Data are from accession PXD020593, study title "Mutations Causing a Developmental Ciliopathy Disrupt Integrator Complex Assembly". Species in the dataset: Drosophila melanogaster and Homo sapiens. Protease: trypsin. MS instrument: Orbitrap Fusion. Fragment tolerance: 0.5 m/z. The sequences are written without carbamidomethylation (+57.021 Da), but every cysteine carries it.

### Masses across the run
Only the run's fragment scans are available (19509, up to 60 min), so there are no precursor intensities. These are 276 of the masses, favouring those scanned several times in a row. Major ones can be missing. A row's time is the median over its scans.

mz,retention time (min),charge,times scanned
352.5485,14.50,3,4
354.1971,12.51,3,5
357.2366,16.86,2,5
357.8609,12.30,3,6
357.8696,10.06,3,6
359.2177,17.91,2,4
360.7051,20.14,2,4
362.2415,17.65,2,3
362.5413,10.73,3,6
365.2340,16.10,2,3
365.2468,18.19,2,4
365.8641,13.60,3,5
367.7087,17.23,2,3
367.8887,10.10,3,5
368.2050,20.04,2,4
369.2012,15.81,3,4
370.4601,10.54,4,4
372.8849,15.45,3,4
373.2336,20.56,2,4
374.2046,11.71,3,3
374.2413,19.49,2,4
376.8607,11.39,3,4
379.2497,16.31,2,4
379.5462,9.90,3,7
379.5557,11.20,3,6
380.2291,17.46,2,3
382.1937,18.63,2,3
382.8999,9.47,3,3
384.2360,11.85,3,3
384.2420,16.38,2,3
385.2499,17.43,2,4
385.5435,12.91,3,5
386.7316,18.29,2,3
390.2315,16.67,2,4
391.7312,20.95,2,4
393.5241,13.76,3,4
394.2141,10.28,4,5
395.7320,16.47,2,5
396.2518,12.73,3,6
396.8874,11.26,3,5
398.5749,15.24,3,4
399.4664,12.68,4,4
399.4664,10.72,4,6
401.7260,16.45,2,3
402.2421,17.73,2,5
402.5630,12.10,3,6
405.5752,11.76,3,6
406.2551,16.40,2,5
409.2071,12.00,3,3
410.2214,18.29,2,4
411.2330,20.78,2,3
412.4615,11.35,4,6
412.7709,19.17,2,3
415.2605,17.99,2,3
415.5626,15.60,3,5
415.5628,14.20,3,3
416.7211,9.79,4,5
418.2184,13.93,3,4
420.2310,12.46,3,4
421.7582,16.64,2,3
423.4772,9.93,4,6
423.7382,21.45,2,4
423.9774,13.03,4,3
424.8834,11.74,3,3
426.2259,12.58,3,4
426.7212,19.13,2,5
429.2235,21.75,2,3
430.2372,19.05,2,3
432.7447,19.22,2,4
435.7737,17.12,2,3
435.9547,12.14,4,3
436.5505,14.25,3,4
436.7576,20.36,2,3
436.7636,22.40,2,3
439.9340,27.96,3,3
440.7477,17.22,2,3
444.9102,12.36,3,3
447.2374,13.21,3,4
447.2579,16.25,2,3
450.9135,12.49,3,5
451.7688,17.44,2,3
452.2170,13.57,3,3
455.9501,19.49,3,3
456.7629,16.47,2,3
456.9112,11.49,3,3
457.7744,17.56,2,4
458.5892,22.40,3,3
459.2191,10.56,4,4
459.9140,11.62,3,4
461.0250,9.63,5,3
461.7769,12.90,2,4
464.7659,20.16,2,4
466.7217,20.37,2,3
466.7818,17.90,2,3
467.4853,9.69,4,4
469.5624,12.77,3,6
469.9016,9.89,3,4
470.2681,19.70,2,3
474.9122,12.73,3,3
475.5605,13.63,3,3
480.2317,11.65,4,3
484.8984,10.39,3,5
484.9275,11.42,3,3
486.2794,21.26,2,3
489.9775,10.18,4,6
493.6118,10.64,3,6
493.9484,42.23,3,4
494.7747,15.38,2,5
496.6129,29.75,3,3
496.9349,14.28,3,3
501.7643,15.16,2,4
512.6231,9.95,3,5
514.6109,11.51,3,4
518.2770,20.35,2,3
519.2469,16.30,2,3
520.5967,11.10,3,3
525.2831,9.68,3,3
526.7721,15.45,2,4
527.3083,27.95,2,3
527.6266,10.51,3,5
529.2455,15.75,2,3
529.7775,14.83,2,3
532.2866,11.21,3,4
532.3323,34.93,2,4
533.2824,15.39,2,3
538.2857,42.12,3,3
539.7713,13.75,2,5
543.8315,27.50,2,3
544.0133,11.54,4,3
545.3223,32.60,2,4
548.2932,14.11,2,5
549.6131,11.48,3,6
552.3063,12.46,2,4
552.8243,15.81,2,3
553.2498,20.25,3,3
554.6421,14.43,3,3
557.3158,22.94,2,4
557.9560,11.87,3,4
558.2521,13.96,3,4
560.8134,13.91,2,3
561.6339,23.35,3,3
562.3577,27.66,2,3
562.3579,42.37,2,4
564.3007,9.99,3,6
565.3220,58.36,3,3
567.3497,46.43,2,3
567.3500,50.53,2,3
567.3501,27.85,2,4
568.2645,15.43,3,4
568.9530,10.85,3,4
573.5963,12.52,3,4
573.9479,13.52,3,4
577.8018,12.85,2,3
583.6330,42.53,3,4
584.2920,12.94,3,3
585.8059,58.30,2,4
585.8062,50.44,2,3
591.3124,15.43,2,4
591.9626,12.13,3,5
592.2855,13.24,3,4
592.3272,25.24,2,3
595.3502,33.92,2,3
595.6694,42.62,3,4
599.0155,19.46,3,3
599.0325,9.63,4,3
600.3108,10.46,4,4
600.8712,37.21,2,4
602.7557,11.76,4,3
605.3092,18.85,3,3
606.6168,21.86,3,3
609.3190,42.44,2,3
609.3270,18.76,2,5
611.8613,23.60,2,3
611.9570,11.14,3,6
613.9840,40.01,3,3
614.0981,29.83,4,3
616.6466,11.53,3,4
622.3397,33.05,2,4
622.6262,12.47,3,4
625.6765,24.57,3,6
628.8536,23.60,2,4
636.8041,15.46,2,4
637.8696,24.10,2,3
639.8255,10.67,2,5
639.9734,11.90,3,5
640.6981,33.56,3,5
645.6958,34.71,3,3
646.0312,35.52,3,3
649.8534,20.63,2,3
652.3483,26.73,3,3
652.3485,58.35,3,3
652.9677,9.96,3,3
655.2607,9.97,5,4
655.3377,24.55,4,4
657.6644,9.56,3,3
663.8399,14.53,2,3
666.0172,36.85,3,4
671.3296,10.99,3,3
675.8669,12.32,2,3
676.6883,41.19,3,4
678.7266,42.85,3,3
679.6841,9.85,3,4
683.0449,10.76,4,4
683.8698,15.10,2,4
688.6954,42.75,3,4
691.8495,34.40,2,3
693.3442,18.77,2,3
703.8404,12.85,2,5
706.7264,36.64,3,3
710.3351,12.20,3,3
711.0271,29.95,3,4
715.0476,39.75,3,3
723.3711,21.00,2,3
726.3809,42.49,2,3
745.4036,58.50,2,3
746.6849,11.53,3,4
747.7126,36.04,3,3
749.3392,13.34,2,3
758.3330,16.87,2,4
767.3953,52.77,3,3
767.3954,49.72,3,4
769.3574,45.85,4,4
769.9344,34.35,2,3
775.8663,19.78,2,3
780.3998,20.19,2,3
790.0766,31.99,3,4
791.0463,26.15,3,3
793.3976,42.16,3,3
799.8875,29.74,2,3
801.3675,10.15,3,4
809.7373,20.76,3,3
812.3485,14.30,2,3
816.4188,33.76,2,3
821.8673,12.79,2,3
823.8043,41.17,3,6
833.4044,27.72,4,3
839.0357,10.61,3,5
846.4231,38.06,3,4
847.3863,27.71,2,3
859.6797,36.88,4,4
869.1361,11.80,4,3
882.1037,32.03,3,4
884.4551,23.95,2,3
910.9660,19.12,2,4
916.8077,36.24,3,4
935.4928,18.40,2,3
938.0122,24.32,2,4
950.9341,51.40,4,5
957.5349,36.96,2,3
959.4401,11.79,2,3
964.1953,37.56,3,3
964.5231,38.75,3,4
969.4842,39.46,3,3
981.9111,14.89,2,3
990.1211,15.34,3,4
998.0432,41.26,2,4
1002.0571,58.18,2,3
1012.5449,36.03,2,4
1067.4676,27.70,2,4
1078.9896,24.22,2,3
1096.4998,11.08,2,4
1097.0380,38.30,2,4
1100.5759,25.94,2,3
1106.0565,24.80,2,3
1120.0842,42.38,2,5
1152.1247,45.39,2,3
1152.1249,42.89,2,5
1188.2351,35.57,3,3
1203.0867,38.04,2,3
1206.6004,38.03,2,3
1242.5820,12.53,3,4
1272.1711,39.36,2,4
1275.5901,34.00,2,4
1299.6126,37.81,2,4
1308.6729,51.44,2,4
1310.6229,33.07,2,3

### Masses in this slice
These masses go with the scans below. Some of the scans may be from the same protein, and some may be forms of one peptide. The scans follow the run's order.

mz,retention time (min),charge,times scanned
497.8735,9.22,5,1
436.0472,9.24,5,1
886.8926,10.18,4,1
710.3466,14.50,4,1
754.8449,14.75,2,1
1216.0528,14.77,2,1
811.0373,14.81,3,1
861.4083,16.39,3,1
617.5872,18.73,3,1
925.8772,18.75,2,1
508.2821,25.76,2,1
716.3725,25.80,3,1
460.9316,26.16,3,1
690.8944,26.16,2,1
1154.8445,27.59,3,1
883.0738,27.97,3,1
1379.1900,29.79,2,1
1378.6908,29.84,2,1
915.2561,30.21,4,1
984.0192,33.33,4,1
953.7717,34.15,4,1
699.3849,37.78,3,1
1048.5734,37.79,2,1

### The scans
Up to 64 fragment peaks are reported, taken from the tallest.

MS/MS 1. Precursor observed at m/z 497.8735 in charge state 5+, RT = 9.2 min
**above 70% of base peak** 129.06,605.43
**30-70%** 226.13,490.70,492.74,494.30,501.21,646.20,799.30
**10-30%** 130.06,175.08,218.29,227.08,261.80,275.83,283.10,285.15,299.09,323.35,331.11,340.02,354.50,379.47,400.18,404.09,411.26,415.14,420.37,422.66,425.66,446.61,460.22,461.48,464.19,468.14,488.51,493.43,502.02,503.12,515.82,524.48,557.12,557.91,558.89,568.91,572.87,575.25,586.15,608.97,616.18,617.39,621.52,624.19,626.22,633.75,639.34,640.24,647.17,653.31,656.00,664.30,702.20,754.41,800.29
Explained peaks: {"129.06": "a(1)", "175.08": "y(1)", "275.83": "b(5)^2", "285.15": "b(2)", "404.09": "y(3)", "425.66": "b(8)^2", "494.30": "precursor-18^5", "501.21": "y(4)", "502.02": "y(4) isotope", "605.43": "y(11)^2", "646.20": "y(18)^3", "702.20": "y(6)", "754.41": "y(14)^2", "799.30": "y(7)", "800.29": "y(7) isotope"}
Candidate sequences: {"RKPPASVNKPSNPANKPSNPTQR": 0.99}
Source protein: Histone acetyltransferase (chm, Q9NHW0, Drosophila melanogaster)

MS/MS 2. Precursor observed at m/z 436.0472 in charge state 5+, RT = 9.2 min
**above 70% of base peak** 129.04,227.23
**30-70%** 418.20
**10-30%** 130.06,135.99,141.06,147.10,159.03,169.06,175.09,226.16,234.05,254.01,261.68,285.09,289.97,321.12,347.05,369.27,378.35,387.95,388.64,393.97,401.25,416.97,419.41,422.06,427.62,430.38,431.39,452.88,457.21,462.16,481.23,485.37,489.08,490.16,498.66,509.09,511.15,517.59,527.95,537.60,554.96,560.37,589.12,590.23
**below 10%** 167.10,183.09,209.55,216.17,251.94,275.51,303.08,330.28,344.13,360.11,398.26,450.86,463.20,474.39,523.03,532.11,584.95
Explained peaks: {"129.04": "a(1) or y(1)-18", "147.10": "y(1)", "234.05": "y(2)", "285.09": "b(2)", "321.12": "y(3)", "418.20": "y(4)", "481.23": "b(4)", "489.08": "y(5)", "590.23": "b(11)^2"}
Candidate sequences: {"RKPVPAASEDKPKPSVAPSSK": 0.99}
Source protein: Histone acetyltransferase (chm, Q9NHW0, Drosophila melanogaster)

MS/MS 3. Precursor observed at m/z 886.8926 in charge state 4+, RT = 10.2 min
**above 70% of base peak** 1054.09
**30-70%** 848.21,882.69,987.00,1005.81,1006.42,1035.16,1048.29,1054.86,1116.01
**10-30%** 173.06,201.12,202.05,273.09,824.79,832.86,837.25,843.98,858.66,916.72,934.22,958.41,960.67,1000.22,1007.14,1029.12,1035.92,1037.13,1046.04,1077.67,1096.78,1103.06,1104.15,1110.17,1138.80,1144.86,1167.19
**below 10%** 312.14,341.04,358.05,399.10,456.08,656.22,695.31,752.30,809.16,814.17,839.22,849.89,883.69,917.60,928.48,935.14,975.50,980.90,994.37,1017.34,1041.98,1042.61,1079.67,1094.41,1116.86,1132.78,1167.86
Explained peaks: {"173.06": "a(2)", "201.12": "b(2)", "656.22": "y(5) or b(9)-18", "695.31": "y(13)^2", "752.30": "y(14)^2", "882.69": "precursor-18^4", "934.22": "y(30)^3", "960.67": "y(20)^2", "987.00": "y(32)^3", "1005.81": "y(33)^3", "1017.34": "y(21)^2", "1035.16": "y(34)^3", "1037.13": "y(22)-18^2", "1046.04": "y(22)^2", "1048.29": "b(37)^3", "1054.09": "y(35)^3", "1077.67": "y(36)^3", "1096.78": "y(37)^3", "1103.06": "y(23)^2", "1138.80": "y(24)^2", "1144.86": "y(39)^3", "1167.19": "y(25)^2"}
Candidate sequences: {"LSGGAGSGSAGSGHEGANGNSGGAGSNTTNSGGESPRPMR": 0.99}
Source protein: Protein enabled (ena, Q8T4F7, Drosophila melanogaster)

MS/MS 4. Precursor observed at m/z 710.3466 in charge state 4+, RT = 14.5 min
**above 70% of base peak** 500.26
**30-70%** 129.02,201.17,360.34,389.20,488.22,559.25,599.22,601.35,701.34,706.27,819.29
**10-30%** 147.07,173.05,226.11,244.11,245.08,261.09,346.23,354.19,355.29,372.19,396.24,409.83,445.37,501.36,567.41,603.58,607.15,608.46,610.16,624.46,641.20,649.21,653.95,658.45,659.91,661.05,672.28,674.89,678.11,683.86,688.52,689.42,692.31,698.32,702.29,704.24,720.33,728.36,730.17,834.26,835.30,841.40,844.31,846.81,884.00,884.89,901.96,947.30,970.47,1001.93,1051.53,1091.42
Explained peaks: {"129.02": "b(2)^2 or y(1)-18", "147.07": "y(1)", "244.11": "b(4)^2", "500.26": "y(4)", "501.36": "y(4) isotope", "599.22": "y(5)", "607.15": "b(5)-17", "689.42": "b(12)-18^2", "698.32": "b(12)^2", "701.34": "y(18)^3", "720.33": "b(6)-17", "728.36": "y(6)", "819.29": "b(7)-17", "841.40": "y(7)", "844.31": "y(14)^2", "901.96": "y(15)^2", "970.47": "y(8)", "1001.93": "y(17)^2", "1051.53": "y(18)^2"}
Candidate sequences: {"QKTEHIVAEDDEEQDTELEVPQKK": 0.99}
Source protein: LD43724p (Mink, Q9VC08, Drosophila melanogaster)

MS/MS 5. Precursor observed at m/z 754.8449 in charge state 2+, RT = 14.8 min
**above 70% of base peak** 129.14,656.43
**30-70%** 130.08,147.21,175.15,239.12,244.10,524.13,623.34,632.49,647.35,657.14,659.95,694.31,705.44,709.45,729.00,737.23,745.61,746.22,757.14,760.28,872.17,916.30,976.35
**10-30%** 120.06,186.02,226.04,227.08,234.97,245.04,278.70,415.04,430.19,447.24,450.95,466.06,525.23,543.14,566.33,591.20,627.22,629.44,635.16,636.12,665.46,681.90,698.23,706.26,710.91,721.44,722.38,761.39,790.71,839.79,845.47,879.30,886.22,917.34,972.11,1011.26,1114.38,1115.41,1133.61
Explained peaks: {"175.15": "y(1)", "227.08": "b(2)-18", "415.04": "b(4)-18", "430.19": "y(7)^2", "524.13": "y(4)", "525.23": "y(4) isotope", "623.34": "y(5)", "745.61": "precursor-18^2", "760.28": "y(6)", "761.39": "y(6) isotope", "886.22": "b(8)", "916.30": "y(8)", "917.34": "y(8) isotope"}
Candidate sequences: {"EDTSCGVHVSVYR": 0.99}
Source protein: Precursor RNA processing 3, isoform A (Prp3, Q9VW52, Drosophila melanogaster)

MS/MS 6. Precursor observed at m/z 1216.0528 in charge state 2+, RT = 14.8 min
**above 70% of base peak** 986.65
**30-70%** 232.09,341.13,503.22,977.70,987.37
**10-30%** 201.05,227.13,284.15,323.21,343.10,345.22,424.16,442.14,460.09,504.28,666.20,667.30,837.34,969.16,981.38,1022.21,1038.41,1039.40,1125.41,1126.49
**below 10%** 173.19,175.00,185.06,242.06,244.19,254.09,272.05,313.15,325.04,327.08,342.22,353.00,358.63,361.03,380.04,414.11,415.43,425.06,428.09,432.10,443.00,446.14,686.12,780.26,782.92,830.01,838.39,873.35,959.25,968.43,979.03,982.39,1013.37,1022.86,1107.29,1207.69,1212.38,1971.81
Explained peaks: {"173.19": "a(2)", "175.00": "y(1)", "201.05": "b(2)", "232.09": "y(2)", "284.15": "b(3)-18", "327.08": "y(3)-18", "345.22": "y(3)", "361.03": "a(4)", "432.10": "a(5)", "442.14": "b(5)-18", "443.00": "b(5)-18 isotope", "446.14": "y(4)", "460.09": "b(5)", "503.22": "y(5)", "666.20": "y(6)", "686.12": "b(7)", "780.26": "y(7)", "837.34": "y(8)", "838.39": "y(8) isotope", "873.35": "y(19)^2", "977.70": "y(21)-18^2", "981.38": "y(10)", "982.39": "y(10) isotope", "986.65": "y(21)^2", "1013.37": "b(11)-18", "1022.21": "y(22)^2", "1038.41": "y(11)", "1039.40": "y(11) isotope", "1125.41": "y(12)", "1126.49": "y(12) isotope", "1212.38": "y(13)", "1971.81": "y(21)"}
Candidate sequences: {"VTTSAPENSGSSTSSGGSGNYGTIGR": 0.99}
Source protein: Protein enabled (ena, Q8T4F7, Drosophila melanogaster)

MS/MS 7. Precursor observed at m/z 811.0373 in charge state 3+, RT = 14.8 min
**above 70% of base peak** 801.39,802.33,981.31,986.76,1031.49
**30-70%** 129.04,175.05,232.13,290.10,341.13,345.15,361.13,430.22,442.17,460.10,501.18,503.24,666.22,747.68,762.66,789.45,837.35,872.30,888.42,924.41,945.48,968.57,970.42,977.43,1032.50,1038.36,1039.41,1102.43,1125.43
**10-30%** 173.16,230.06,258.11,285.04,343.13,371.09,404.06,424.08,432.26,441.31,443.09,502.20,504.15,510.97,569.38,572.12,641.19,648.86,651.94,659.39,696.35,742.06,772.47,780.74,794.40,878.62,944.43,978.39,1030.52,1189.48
Same neutral mass as scan 6, in a different charge state and at about the same time. Recurring here: scan 6's y(3), y(5), y(6), y(8), y(10), y(11), y(12) and y(21)^2.
Explained peaks: {"173.16": "y(3)^2 or a(2)", "175.05": "y(1)", "232.13": "y(2)", "345.15": "y(3)", "371.09": "b(4)-18", "432.26": "a(5)", "442.17": "b(5)-18", "460.10": "b(5)", "503.24": "y(5)", "504.15": "y(5) isotope", "666.22": "y(6)", "837.35": "y(8)", "924.41": "y(9)", "944.43": "b(10)", "981.31": "y(10)", "986.76": "y(21)^2", "1031.49": "b(11)", "1032.50": "b(11) isotope", "1038.36": "y(11)", "1125.43": "y(12)"}
Candidate sequences: {"VTTSAPENSGSSTSSGGSGNYGTIGR": 0.99}
Source protein: Protein enabled (ena, Q8T4F7, Drosophila melanogaster)

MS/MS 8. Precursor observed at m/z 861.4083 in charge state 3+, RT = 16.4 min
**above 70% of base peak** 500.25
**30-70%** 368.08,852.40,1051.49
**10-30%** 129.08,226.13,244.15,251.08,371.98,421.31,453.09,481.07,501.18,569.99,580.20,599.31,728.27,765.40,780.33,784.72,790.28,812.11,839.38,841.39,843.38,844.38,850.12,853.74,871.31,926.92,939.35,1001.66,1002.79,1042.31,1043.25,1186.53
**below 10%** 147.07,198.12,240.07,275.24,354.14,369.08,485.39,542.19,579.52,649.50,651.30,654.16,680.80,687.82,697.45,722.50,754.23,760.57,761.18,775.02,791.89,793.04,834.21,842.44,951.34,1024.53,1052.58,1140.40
Compared with scan 4, this peptide measures about 256.15 Da lighter. The peaks in common include scan 4's y(1), y(4), y(5), y(6), y(7), y(14)^2 and y(18)^2.
Explained peaks: {"147.07": "y(1)", "275.24": "y(2)", "368.08": "b(3)", "369.08": "b(3) isotope", "421.31": "y(7)^2", "481.07": "b(4)", "500.25": "y(4)", "501.18": "y(4) isotope", "580.20": "b(5)", "599.31": "y(5)", "651.30": "b(6)", "722.50": "y(12)^2", "728.27": "y(6)", "780.33": "b(7)", "841.39": "y(7)", "842.44": "y(7) isotope", "844.38": "y(14)^2", "871.31": "b(15)^2", "1051.49": "y(18)^2", "1186.53": "y(10)"}
Candidate sequences: {"TEHIVAEDDEEQDTELEVPQKK": 0.99}
Source protein: LD43724p (Mink, Q9VC08, Drosophila melanogaster)

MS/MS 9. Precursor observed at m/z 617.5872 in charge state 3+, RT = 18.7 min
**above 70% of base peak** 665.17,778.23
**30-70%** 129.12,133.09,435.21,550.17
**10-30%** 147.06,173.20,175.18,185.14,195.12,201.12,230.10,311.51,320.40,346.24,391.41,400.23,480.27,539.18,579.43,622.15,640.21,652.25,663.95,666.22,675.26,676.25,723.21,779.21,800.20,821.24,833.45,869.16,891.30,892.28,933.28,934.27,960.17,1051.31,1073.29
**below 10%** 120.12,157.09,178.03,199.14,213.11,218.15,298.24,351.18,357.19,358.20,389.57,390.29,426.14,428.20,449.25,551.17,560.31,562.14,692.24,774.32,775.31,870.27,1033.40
Explained peaks: {"175.18": "y(1)", "195.12": "b(2)", "218.15": "y(3)^2", "389.57": "y(6)^2", "435.21": "y(3)", "539.18": "b(5)", "550.17": "y(4)", "551.17": "y(4) isotope", "622.15": "b(6)-18", "640.21": "b(6)", "665.17": "y(5)", "666.22": "y(5) isotope", "774.32": "b(13)^2", "778.23": "y(6)", "779.21": "y(6) isotope", "800.20": "b(7)", "891.30": "y(7)", "892.28": "y(7) isotope", "960.17": "b(8)", "1051.31": "y(8)", "1073.29": "b(9)"}
Candidate sequences: {"GHTDQTCCLIDDMER": 0.99}
Source protein: Histone deacetylase complex subunit SAP30 homolog (Sap30, Q9VXB3, Drosophila melanogaster)

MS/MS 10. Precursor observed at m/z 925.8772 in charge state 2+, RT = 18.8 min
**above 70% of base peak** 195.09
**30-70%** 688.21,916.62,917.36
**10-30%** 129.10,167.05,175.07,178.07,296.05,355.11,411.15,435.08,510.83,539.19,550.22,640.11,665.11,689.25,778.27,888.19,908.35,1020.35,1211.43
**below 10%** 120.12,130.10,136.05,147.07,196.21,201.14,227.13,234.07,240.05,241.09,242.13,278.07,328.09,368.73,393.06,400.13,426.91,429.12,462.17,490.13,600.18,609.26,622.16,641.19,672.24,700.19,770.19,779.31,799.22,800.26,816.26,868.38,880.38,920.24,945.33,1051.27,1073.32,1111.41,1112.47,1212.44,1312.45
Same neutral mass as scan 9, at another charge and at about the same time. Shared peaks include scan 9's b(7), b(9), y(1), y(3), y(4), y(5), y(6) and y(8).
Explained peaks: {"167.05": "a(2)", "175.07": "y(1)", "195.09": "b(2)", "278.07": "b(3)-18", "296.05": "b(3)", "393.06": "b(4)-18", "411.15": "b(4)", "435.08": "y(3)", "539.19": "b(5)", "550.22": "y(4)", "622.16": "b(6)-18", "640.11": "b(6)", "665.11": "y(5)", "778.27": "y(6)", "800.26": "b(7)", "916.62": "precursor-18^2", "1051.27": "y(8)", "1073.32": "b(9)", "1211.43": "y(9)", "1212.44": "y(9) isotope", "1312.45": "y(10)"}
Candidate sequences: {"GHTDQTCCLIDDMER": 0.99}
Source protein: Histone deacetylase complex subunit SAP30 homolog (Sap30, Q9VXB3, Drosophila melanogaster)

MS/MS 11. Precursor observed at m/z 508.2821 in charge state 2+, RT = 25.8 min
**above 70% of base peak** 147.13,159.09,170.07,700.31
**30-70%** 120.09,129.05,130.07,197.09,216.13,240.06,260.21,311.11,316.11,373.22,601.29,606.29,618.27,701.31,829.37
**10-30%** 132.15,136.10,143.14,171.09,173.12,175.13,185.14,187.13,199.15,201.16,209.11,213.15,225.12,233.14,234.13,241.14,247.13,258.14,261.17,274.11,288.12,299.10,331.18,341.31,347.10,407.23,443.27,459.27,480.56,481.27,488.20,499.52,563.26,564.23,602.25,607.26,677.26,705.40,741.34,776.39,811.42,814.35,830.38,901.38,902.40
Explained peaks: {"120.09": "imm F", "129.05": "y(1)-18", "147.13": "y(1)", "240.06": "b(2)", "260.21": "y(2)", "311.11": "b(3)", "331.18": "y(3)", "459.27": "y(4)", "499.52": "precursor-18^2", "606.29": "y(5)", "607.26": "y(5) isotope", "705.40": "y(6)", "776.39": "y(7)"}
Candidate sequences: {"[Gln->pyro-Glu]-QQAVFQAIK": 0.99}
Source protein: CG9273-PA (CG9273, C0MJ04, Drosophila melanogaster)

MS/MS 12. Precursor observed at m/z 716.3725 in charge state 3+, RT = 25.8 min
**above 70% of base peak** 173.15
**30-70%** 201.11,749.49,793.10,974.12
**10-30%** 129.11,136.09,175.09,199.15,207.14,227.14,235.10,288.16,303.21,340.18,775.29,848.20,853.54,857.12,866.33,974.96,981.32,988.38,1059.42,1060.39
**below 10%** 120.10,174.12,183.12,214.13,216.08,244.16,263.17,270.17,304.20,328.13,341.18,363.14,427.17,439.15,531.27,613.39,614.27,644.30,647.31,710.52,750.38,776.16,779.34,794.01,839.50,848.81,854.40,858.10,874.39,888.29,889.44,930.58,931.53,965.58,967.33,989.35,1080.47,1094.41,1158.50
Explained peaks: {"120.10": "imm F", "173.15": "a(2)", "175.09": "y(1)", "183.12": "b(2)-18", "201.11": "b(2)", "270.17": "b(3)-18", "288.16": "b(3)", "303.21": "y(2)", "531.27": "y(4)", "644.30": "y(11)^2", "710.52": "precursor-18^3", "749.49": "y(13)^2", "775.29": "y(6)", "776.16": "y(6) isotope", "793.10": "y(14)^2", "857.12": "y(15)^2", "874.39": "y(7)", "930.58": "y(16)^2", "974.12": "y(17)^2", "988.38": "y(8)", "989.35": "y(8) isotope", "1059.42": "y(9)", "1060.39": "y(9) isotope", "1158.50": "y(10)"}
Candidate sequences: {"TVSFQSPIEVANVEDIDKR": 0.99}
Source protein: LD43724p (Mink, Q9VC08, Drosophila melanogaster)

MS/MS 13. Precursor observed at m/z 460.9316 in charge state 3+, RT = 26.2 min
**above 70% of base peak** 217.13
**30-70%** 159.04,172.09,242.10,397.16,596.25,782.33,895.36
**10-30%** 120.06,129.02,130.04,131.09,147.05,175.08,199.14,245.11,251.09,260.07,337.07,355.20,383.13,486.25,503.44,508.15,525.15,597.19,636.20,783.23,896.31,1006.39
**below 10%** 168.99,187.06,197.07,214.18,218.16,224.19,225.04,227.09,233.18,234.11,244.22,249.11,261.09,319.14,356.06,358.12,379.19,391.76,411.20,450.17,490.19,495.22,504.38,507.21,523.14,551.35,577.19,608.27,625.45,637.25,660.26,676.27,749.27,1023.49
Explained peaks: {"129.02": "y(1)-18", "130.04": "y(1)-17", "147.05": "y(1)", "159.04": "imm W", "199.14": "y(3)^2", "217.13": "a(2)", "227.09": "b(2)-18", "242.10": "y(2)-18", "245.11": "b(2)", "260.07": "y(2)", "358.12": "b(3)", "379.19": "y(3)-18", "391.76": "y(6)^2", "397.16": "y(3)", "486.25": "b(4)", "507.21": "y(4)-18", "508.15": "y(4)-17", "525.15": "y(4)", "596.25": "y(5)", "597.19": "y(5) isotope", "625.45": "y(10)^2", "782.33": "y(6)", "783.23": "y(6) isotope", "895.36": "y(7)", "896.31": "y(7) isotope", "1023.49": "y(8)"}
Candidate sequences: {"MLLQLWAQHLK": 0.99}
Source protein: LD20590p (vers, Q9VTT2, Drosophila melanogaster)

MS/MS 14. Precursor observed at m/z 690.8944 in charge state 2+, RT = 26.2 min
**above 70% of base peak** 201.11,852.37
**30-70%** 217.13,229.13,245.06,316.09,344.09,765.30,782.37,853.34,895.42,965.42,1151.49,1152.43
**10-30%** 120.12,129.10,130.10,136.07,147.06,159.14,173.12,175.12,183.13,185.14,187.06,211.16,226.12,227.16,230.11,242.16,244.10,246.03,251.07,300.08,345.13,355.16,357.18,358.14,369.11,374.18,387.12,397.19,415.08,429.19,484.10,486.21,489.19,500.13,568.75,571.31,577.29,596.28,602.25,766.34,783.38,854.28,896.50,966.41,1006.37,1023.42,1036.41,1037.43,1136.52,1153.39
The same neutral mass as scan 13, at another charge and at about the same time. Shared peaks include scan 13's b(2), b(4), y(1), y(3), y(5), y(6), y(7) and y(8).
Explained peaks: {"129.10": "y(1)-18", "147.06": "y(1)", "159.14": "imm W", "217.13": "a(2)", "242.16": "y(2)-18", "245.06": "b(2)", "397.19": "y(3)", "486.21": "b(4)", "568.75": "y(9)^2", "596.28": "y(5)", "782.37": "y(6)", "783.38": "y(6) isotope", "895.42": "y(7)", "896.50": "y(7) isotope", "1023.42": "y(8)", "1136.52": "y(9)"}
Candidate sequences: {"MLLQLWAQHLK": 0.99}
Source protein: LD20590p (vers, Q9VTT2, Drosophila melanogaster)

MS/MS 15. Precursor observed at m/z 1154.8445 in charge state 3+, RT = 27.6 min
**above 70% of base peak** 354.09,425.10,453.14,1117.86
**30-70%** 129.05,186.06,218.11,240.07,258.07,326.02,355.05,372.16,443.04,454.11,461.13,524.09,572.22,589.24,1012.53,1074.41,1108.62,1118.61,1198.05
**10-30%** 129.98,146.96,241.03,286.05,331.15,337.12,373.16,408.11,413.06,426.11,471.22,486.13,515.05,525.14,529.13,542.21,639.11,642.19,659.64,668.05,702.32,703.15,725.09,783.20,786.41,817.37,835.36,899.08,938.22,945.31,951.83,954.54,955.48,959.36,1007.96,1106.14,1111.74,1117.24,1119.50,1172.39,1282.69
Explained peaks: {"129.05": "y(1)-18", "146.96": "y(1)", "218.11": "y(2)", "240.07": "b(2)-18", "258.07": "b(2)", "354.09": "b(3)-18", "372.16": "b(3)", "453.14": "b(4)-18", "461.13": "y(5)", "471.22": "b(4)", "542.21": "b(5)", "572.22": "y(6)-17", "589.24": "y(6)", "702.32": "y(7)", "786.41": "b(7)", "817.37": "y(8)", "1012.53": "y(18)^2", "1074.41": "y(10)", "1117.86": "y(20)^2", "1282.69": "y(23)^2"}
Candidate sequences: {"EQNVADELGLCPLDMDSQEEDEKDIQGGEAK": 0.99}
Source protein: LD43724p (Mink, Q9VC08, Drosophila melanogaster)

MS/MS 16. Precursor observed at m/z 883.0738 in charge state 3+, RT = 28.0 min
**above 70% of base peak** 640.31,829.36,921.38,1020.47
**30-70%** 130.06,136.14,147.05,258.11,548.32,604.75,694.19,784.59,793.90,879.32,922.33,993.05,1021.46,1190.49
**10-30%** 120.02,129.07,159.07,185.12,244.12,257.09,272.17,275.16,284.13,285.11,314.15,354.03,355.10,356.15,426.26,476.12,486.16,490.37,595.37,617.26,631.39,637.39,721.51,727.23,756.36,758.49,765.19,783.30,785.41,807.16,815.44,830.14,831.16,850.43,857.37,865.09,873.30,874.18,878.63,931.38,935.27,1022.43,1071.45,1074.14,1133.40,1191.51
Explained peaks: {"129.07": "y(1)-18", "136.14": "imm Y", "147.05": "y(1)", "159.07": "imm W", "257.09": "y(2)-18", "275.16": "y(2)", "548.32": "b(8)^2", "604.75": "b(9)^2", "631.39": "b(5)", "640.31": "b(10)^2", "756.36": "b(12)-18^2", "793.90": "b(13)^2", "829.36": "b(14)^2", "873.30": "y(8)-18", "879.32": "b(15)^2", "1190.49": "b(9)-18"}
Candidate sequences: {"HQVEHYWDLAYSGAVLEASTDQQ": 0.99}
Source protein: Precursor RNA processing 3, isoform A (Prp3, Q9VW52, Drosophila melanogaster)

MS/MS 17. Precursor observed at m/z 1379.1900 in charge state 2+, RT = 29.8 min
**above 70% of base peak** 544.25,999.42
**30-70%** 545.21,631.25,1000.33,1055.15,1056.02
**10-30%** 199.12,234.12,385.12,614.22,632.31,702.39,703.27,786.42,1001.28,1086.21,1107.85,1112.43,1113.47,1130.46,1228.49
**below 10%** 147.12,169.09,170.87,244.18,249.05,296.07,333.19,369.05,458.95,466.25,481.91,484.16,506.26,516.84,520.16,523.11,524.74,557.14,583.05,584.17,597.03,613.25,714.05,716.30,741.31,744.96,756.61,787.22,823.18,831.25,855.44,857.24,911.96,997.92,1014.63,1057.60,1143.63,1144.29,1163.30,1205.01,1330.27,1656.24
Explained peaks: {"147.12": "y(1)", "199.12": "b(2)", "234.12": "y(2)", "333.19": "y(3)", "385.12": "a(4)", "614.22": "y(6)-18", "703.27": "y(7)", "716.30": "b(7)", "831.25": "b(8)", "1113.47": "y(11)", "1228.49": "y(12)"}
Candidate sequences: {"VVLTTSDDQDQTLLDLPAEASPN[Deamidated]VSK": 0.70, "VVLTTSDDQDQ[Deamidated]TLLDLPAEASPNVSK": 0.10, "VVLTTSDDQ[Deamidated]DQTLLDLPAEASPNVSK": 0.05}
Source protein: LD43724p (Mink, Q9VC08, Drosophila melanogaster)

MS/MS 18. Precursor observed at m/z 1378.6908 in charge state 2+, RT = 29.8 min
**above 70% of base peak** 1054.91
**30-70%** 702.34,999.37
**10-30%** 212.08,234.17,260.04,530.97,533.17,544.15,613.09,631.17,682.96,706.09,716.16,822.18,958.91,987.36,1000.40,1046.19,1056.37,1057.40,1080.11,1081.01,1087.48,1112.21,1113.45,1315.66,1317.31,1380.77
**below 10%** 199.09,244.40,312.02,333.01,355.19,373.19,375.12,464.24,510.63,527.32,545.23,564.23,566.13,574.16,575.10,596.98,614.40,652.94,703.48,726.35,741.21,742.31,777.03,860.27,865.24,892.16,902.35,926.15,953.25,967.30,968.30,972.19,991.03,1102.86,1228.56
Explained peaks: {"199.09": "b(2)", "234.17": "y(2)", "312.02": "b(3)", "333.01": "y(3)", "527.32": "y(5)-17", "544.15": "y(5)", "545.23": "y(5) isotope", "613.09": "y(6)-18", "631.17": "y(6)", "702.34": "y(7)", "703.48": "y(7) isotope", "716.16": "b(7)", "902.35": "y(9)", "999.37": "y(10)", "1000.40": "y(10) isotope", "1056.37": "b(10)-18", "1112.21": "y(11)"}
Candidate sequences: {"VVLTTSDDQDQTLLDLPAEASPNVSK": 0.90}
Source protein: LD43724p (Mink, Q9VC08, Drosophila melanogaster)

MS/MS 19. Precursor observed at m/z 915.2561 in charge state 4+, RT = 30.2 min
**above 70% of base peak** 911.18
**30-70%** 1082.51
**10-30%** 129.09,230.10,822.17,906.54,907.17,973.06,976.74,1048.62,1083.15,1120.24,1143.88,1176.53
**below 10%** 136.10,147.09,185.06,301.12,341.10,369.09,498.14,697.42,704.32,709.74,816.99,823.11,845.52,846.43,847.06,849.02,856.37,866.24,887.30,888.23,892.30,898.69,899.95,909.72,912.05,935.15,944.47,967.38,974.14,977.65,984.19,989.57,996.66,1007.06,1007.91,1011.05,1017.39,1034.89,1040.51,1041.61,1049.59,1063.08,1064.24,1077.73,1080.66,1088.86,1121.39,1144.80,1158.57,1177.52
Explained peaks: {"129.09": "y(1)-18", "136.10": "imm Y", "147.09": "y(1)", "230.10": "b(2) or y(2)-18", "301.12": "b(3)", "498.14": "b(5)-17", "704.32": "y(6)", "822.17": "b(22)-18^3 or y(14)^2", "973.06": "y(25)^3", "976.74": "y(17)^2", "1040.51": "y(18)^2", "1048.62": "y(27)^3", "1082.51": "y(28)^3", "1120.24": "y(29)^3", "1143.88": "y(30)^3", "1158.57": "y(10)-18", "1176.53": "y(10)"}
Candidate sequences: {"QTAITNLIEHPTQMKPPNEPLKPVYLPVFLTK": 0.98}
Source protein: Precursor RNA processing 3, isoform A (Prp3, Q9VW52, Drosophila melanogaster)

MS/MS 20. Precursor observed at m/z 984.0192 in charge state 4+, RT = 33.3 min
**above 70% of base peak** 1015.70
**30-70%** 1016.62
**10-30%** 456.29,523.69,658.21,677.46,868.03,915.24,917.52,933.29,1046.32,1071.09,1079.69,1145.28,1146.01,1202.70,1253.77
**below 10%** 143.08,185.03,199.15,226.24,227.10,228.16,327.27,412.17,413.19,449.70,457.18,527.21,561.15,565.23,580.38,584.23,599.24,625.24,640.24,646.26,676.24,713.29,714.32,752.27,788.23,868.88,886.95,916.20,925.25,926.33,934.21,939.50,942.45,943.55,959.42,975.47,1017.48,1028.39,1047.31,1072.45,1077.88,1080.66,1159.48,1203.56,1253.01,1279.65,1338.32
Explained peaks: {"456.29": "y(4)", "457.18": "y(4) isotope", "523.69": "b(11)^2", "561.15": "b(6)", "580.38": "b(12)^2", "584.23": "y(5)", "658.21": "b(7)-18", "676.24": "b(7)", "677.46": "y(18)^3", "713.29": "y(6)", "868.03": "y(15)^2", "915.24": "b(10)-18", "916.20": "b(10)-18 isotope", "917.52": "y(16)^2", "933.29": "b(10)", "934.21": "b(10) isotope", "939.50": "y(8)", "943.55": "b(19)-18^2", "1015.70": "y(18)^2", "1028.39": "b(11)-18", "1046.32": "b(11)", "1047.31": "b(11) isotope", "1071.09": "y(19)-17^2 or y(19)-18^2", "1079.69": "y(19)^2", "1145.28": "y(20)^2", "1159.48": "b(12)", "1202.70": "y(21)^2", "1338.32": "y(24)^2"}
Candidate sequences: {"ASSSDLDASVILVGITDMQPVVCAPKPEIPEEKPVIK": 0.99}
Source protein: LD43724p (Mink, Q9VC08, Drosophila melanogaster)

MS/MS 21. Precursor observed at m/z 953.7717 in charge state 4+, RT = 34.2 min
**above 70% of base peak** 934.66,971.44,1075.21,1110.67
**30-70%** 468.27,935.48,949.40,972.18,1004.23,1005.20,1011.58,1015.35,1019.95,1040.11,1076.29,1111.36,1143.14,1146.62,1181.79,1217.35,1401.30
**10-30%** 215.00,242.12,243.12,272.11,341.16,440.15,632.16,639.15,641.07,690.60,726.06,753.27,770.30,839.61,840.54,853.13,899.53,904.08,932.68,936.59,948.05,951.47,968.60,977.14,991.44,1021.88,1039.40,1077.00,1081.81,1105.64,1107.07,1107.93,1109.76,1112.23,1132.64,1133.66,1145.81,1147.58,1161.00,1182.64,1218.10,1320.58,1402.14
Explained peaks: {"215.00": "b(2)", "272.11": "b(3)", "641.07": "b(13)^2", "690.60": "b(14)^2", "770.30": "b(8)", "934.66": "y(28)^3", "949.40": "precursor-18^4", "968.60": "y(17)^2", "1004.23": "y(18)^2", "1011.58": "b(10)", "1039.40": "y(19)^2", "1075.21": "y(20)^2", "1081.81": "y(32)^3", "1105.64": "y(33)^3", "1110.67": "y(21)^2", "1143.14": "y(34)^3", "1181.79": "y(23)^2", "1217.35": "y(24)^2", "1401.30": "y(28)^2"}
Candidate sequences: {"LTGNLASLIQPTAVAAAAAAAAQAQERPKPLILDDEGR": 0.90}
Source protein: Precursor RNA processing 3, isoform A (Prp3, Q9VW52, Drosophila melanogaster)

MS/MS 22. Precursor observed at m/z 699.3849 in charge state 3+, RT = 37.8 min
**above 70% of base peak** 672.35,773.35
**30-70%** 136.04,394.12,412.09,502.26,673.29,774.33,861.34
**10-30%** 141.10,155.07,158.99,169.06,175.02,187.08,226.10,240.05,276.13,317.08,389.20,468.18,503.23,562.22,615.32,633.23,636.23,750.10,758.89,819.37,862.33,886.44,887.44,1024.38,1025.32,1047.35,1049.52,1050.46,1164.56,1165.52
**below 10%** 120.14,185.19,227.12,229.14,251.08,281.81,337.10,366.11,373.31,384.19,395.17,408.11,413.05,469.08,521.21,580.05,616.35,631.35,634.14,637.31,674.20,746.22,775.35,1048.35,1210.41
Explained peaks: {"136.04": "imm Y", "158.99": "a(2)", "169.06": "b(2)-18", "175.02": "y(1)", "187.08": "b(2)", "276.13": "y(2)", "389.20": "y(3)", "394.12": "b(5)-18", "395.17": "b(5)-18 isotope", "412.09": "b(5)", "413.05": "b(5) isotope", "502.26": "y(4)", "503.23": "y(4) isotope", "562.22": "b(7)-18", "580.05": "b(7)", "615.32": "y(5)", "616.35": "y(5) isotope", "672.35": "y(6)", "673.29": "y(6) isotope", "758.89": "y(14)^2", "773.35": "y(7)", "774.33": "y(7) isotope", "819.37": "b(10)", "886.44": "y(8)", "1047.35": "b(12)", "1048.35": "b(12) isotope", "1049.52": "y(9)", "1050.46": "y(9) isotope", "1164.56": "y(10)", "1165.52": "y(10) isotope", "1210.41": "b(13)"}
Candidate sequences: {"GEPGAPAPAALDYLTGILITR": 0.99}
Source protein: Collagen alpha-1(IV) chain (Col4a1, P08120, Drosophila melanogaster)

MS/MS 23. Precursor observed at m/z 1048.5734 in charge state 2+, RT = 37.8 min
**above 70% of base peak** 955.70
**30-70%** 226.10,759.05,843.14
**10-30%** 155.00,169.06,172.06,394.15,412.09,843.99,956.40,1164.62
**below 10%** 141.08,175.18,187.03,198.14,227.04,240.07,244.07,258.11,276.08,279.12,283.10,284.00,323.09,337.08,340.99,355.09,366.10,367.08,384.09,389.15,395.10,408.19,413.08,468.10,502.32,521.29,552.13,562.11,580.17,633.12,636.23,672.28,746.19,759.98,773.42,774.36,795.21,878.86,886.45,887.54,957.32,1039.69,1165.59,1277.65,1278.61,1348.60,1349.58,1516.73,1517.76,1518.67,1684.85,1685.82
Same neutral mass as scan 22, at another charge and at about the same time. The peaks in common include scan 22's y(2), y(3), y(4), y(6), y(7), y(8), y(10) and y(14)^2.
Explained peaks: {"169.06": "b(2)-18", "175.18": "y(1)", "187.03": "b(2)", "258.11": "y(2)-18", "276.08": "y(2)", "323.09": "b(4)-18", "340.99": "b(4)", "384.09": "a(5)", "389.15": "y(3)", "394.15": "b(5)-18", "412.09": "b(5)", "413.08": "b(5) isotope", "502.32": "y(4)", "552.13": "a(7)", "562.11": "b(7)-18", "580.17": "b(7)", "672.28": "y(6)", "759.05": "y(14)^2", "773.42": "y(7)", "774.36": "y(7) isotope", "843.14": "y(16)^2", "878.86": "y(17)^2", "886.45": "y(8)", "887.54": "y(8) isotope", "955.70": "y(19)^2", "1039.69": "precursor-18^2", "1164.62": "y(10)", "1165.59": "y(10) isotope", "1277.65": "y(11)", "1278.61": "y(11) isotope", "1348.60": "y(12)", "1516.73": "y(14)", "1684.85": "y(16)"}
Candidate sequences: {"GEPGAPAPAALDYLTGILITR": 0.99}
Source protein: Collagen alpha-1(IV) chain (Col4a1, P08120, Drosophila melanogaster)

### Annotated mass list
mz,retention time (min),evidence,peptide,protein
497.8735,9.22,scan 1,RKPPASVNKPSNPANKPSNPTQR,chm
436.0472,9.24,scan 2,RKPVPAASEDKPKPSVAPSSK,chm
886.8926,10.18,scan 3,LSGGAGSGSAGSGHEGANGNSGGAGSNTTNSGGESPRPMR,ena
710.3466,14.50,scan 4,QKTEHIVAEDDEEQDTELEVPQKK,Mink
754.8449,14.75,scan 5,EDTSCGVHVSVYR,Prp3
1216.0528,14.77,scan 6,VTTSAPENSGSSTSSGGSGNYGTIGR,ena
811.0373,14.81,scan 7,VTTSAPENSGSSTSSGGSGNYGTIGR,ena
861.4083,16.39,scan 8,TEHIVAEDDEEQDTELEVPQKK,Mink
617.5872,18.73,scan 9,GHTDQTCCLIDDMER,Sap30
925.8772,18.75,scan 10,GHTDQTCCLIDDMER,Sap30
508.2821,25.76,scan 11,[Gln->pyro-Glu]-QQAVFQAIK,CG9273-PA (C0MJ04)
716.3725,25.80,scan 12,TVSFQSPIEVANVEDIDKR,Mink
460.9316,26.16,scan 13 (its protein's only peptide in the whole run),MLLQLWAQHLK,vers (rests on one peptide)
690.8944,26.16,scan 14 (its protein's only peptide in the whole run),MLLQLWAQHLK,vers (rests on one peptide)
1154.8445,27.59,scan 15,EQNVADELGLCPLDMDSQEEDEKDIQGGEAK,Mink
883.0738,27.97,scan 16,HQVEHYWDLAYSGAVLEASTDQQ,Prp3
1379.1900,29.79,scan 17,VVLTTSDDQDQTLLDLPAEASPN[Deamidated]VSK (uncertain),Mink
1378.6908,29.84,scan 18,VVLTTSDDQDQTLLDLPAEASPNVSK,Mink
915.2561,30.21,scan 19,QTAITNLIEHPTQMKPPNEPLKPVYLPVFLTK,Prp3
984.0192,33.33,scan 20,ASSSDLDASVILVGITDMQPVVCAPKPEIPEEKPVIK,Mink
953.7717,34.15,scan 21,LTGNLASLIQPTAVAAAAAAAAQAQERPKPLILDDEGR,Prp3
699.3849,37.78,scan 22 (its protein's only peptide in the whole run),GEPGAPAPAALDYLTGILITR,Col4a1 (rests on one peptide)
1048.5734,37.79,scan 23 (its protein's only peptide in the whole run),GEPGAPAPAALDYLTGILITR,Col4a1 (rests on one peptide)

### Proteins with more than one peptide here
- Scans 1 and 2: 2 peptides of Histone acetyltransferase (chm, Q9NHW0, Drosophila melanogaster). These scans cover residues 66-86 and 133-155 of its 811 residues.
- Scans 3, 6 and 7: 2 peptides of Protein enabled (ena, Q8T4F7, Drosophila melanogaster). These scans cover residues 806-831 and 880-919 of its 980 residues.
- Scans 4, 8, 12, 15, 17, 18 and 20: 6 peptides of LD43724p (Mink, Q9VC08, Drosophila melanogaster). These scans cover residues 150-173, 243-273, 383-445 and 504-522 of its 754 residues.
- Scans 5, 16, 19 and 21: 4 peptides of Precursor RNA processing 3, isoform A (Prp3, Q9VW52, Drosophila melanogaster). These scans cover residues 139-176, 331-362, 455-467 and 576-598 of its 598 residues.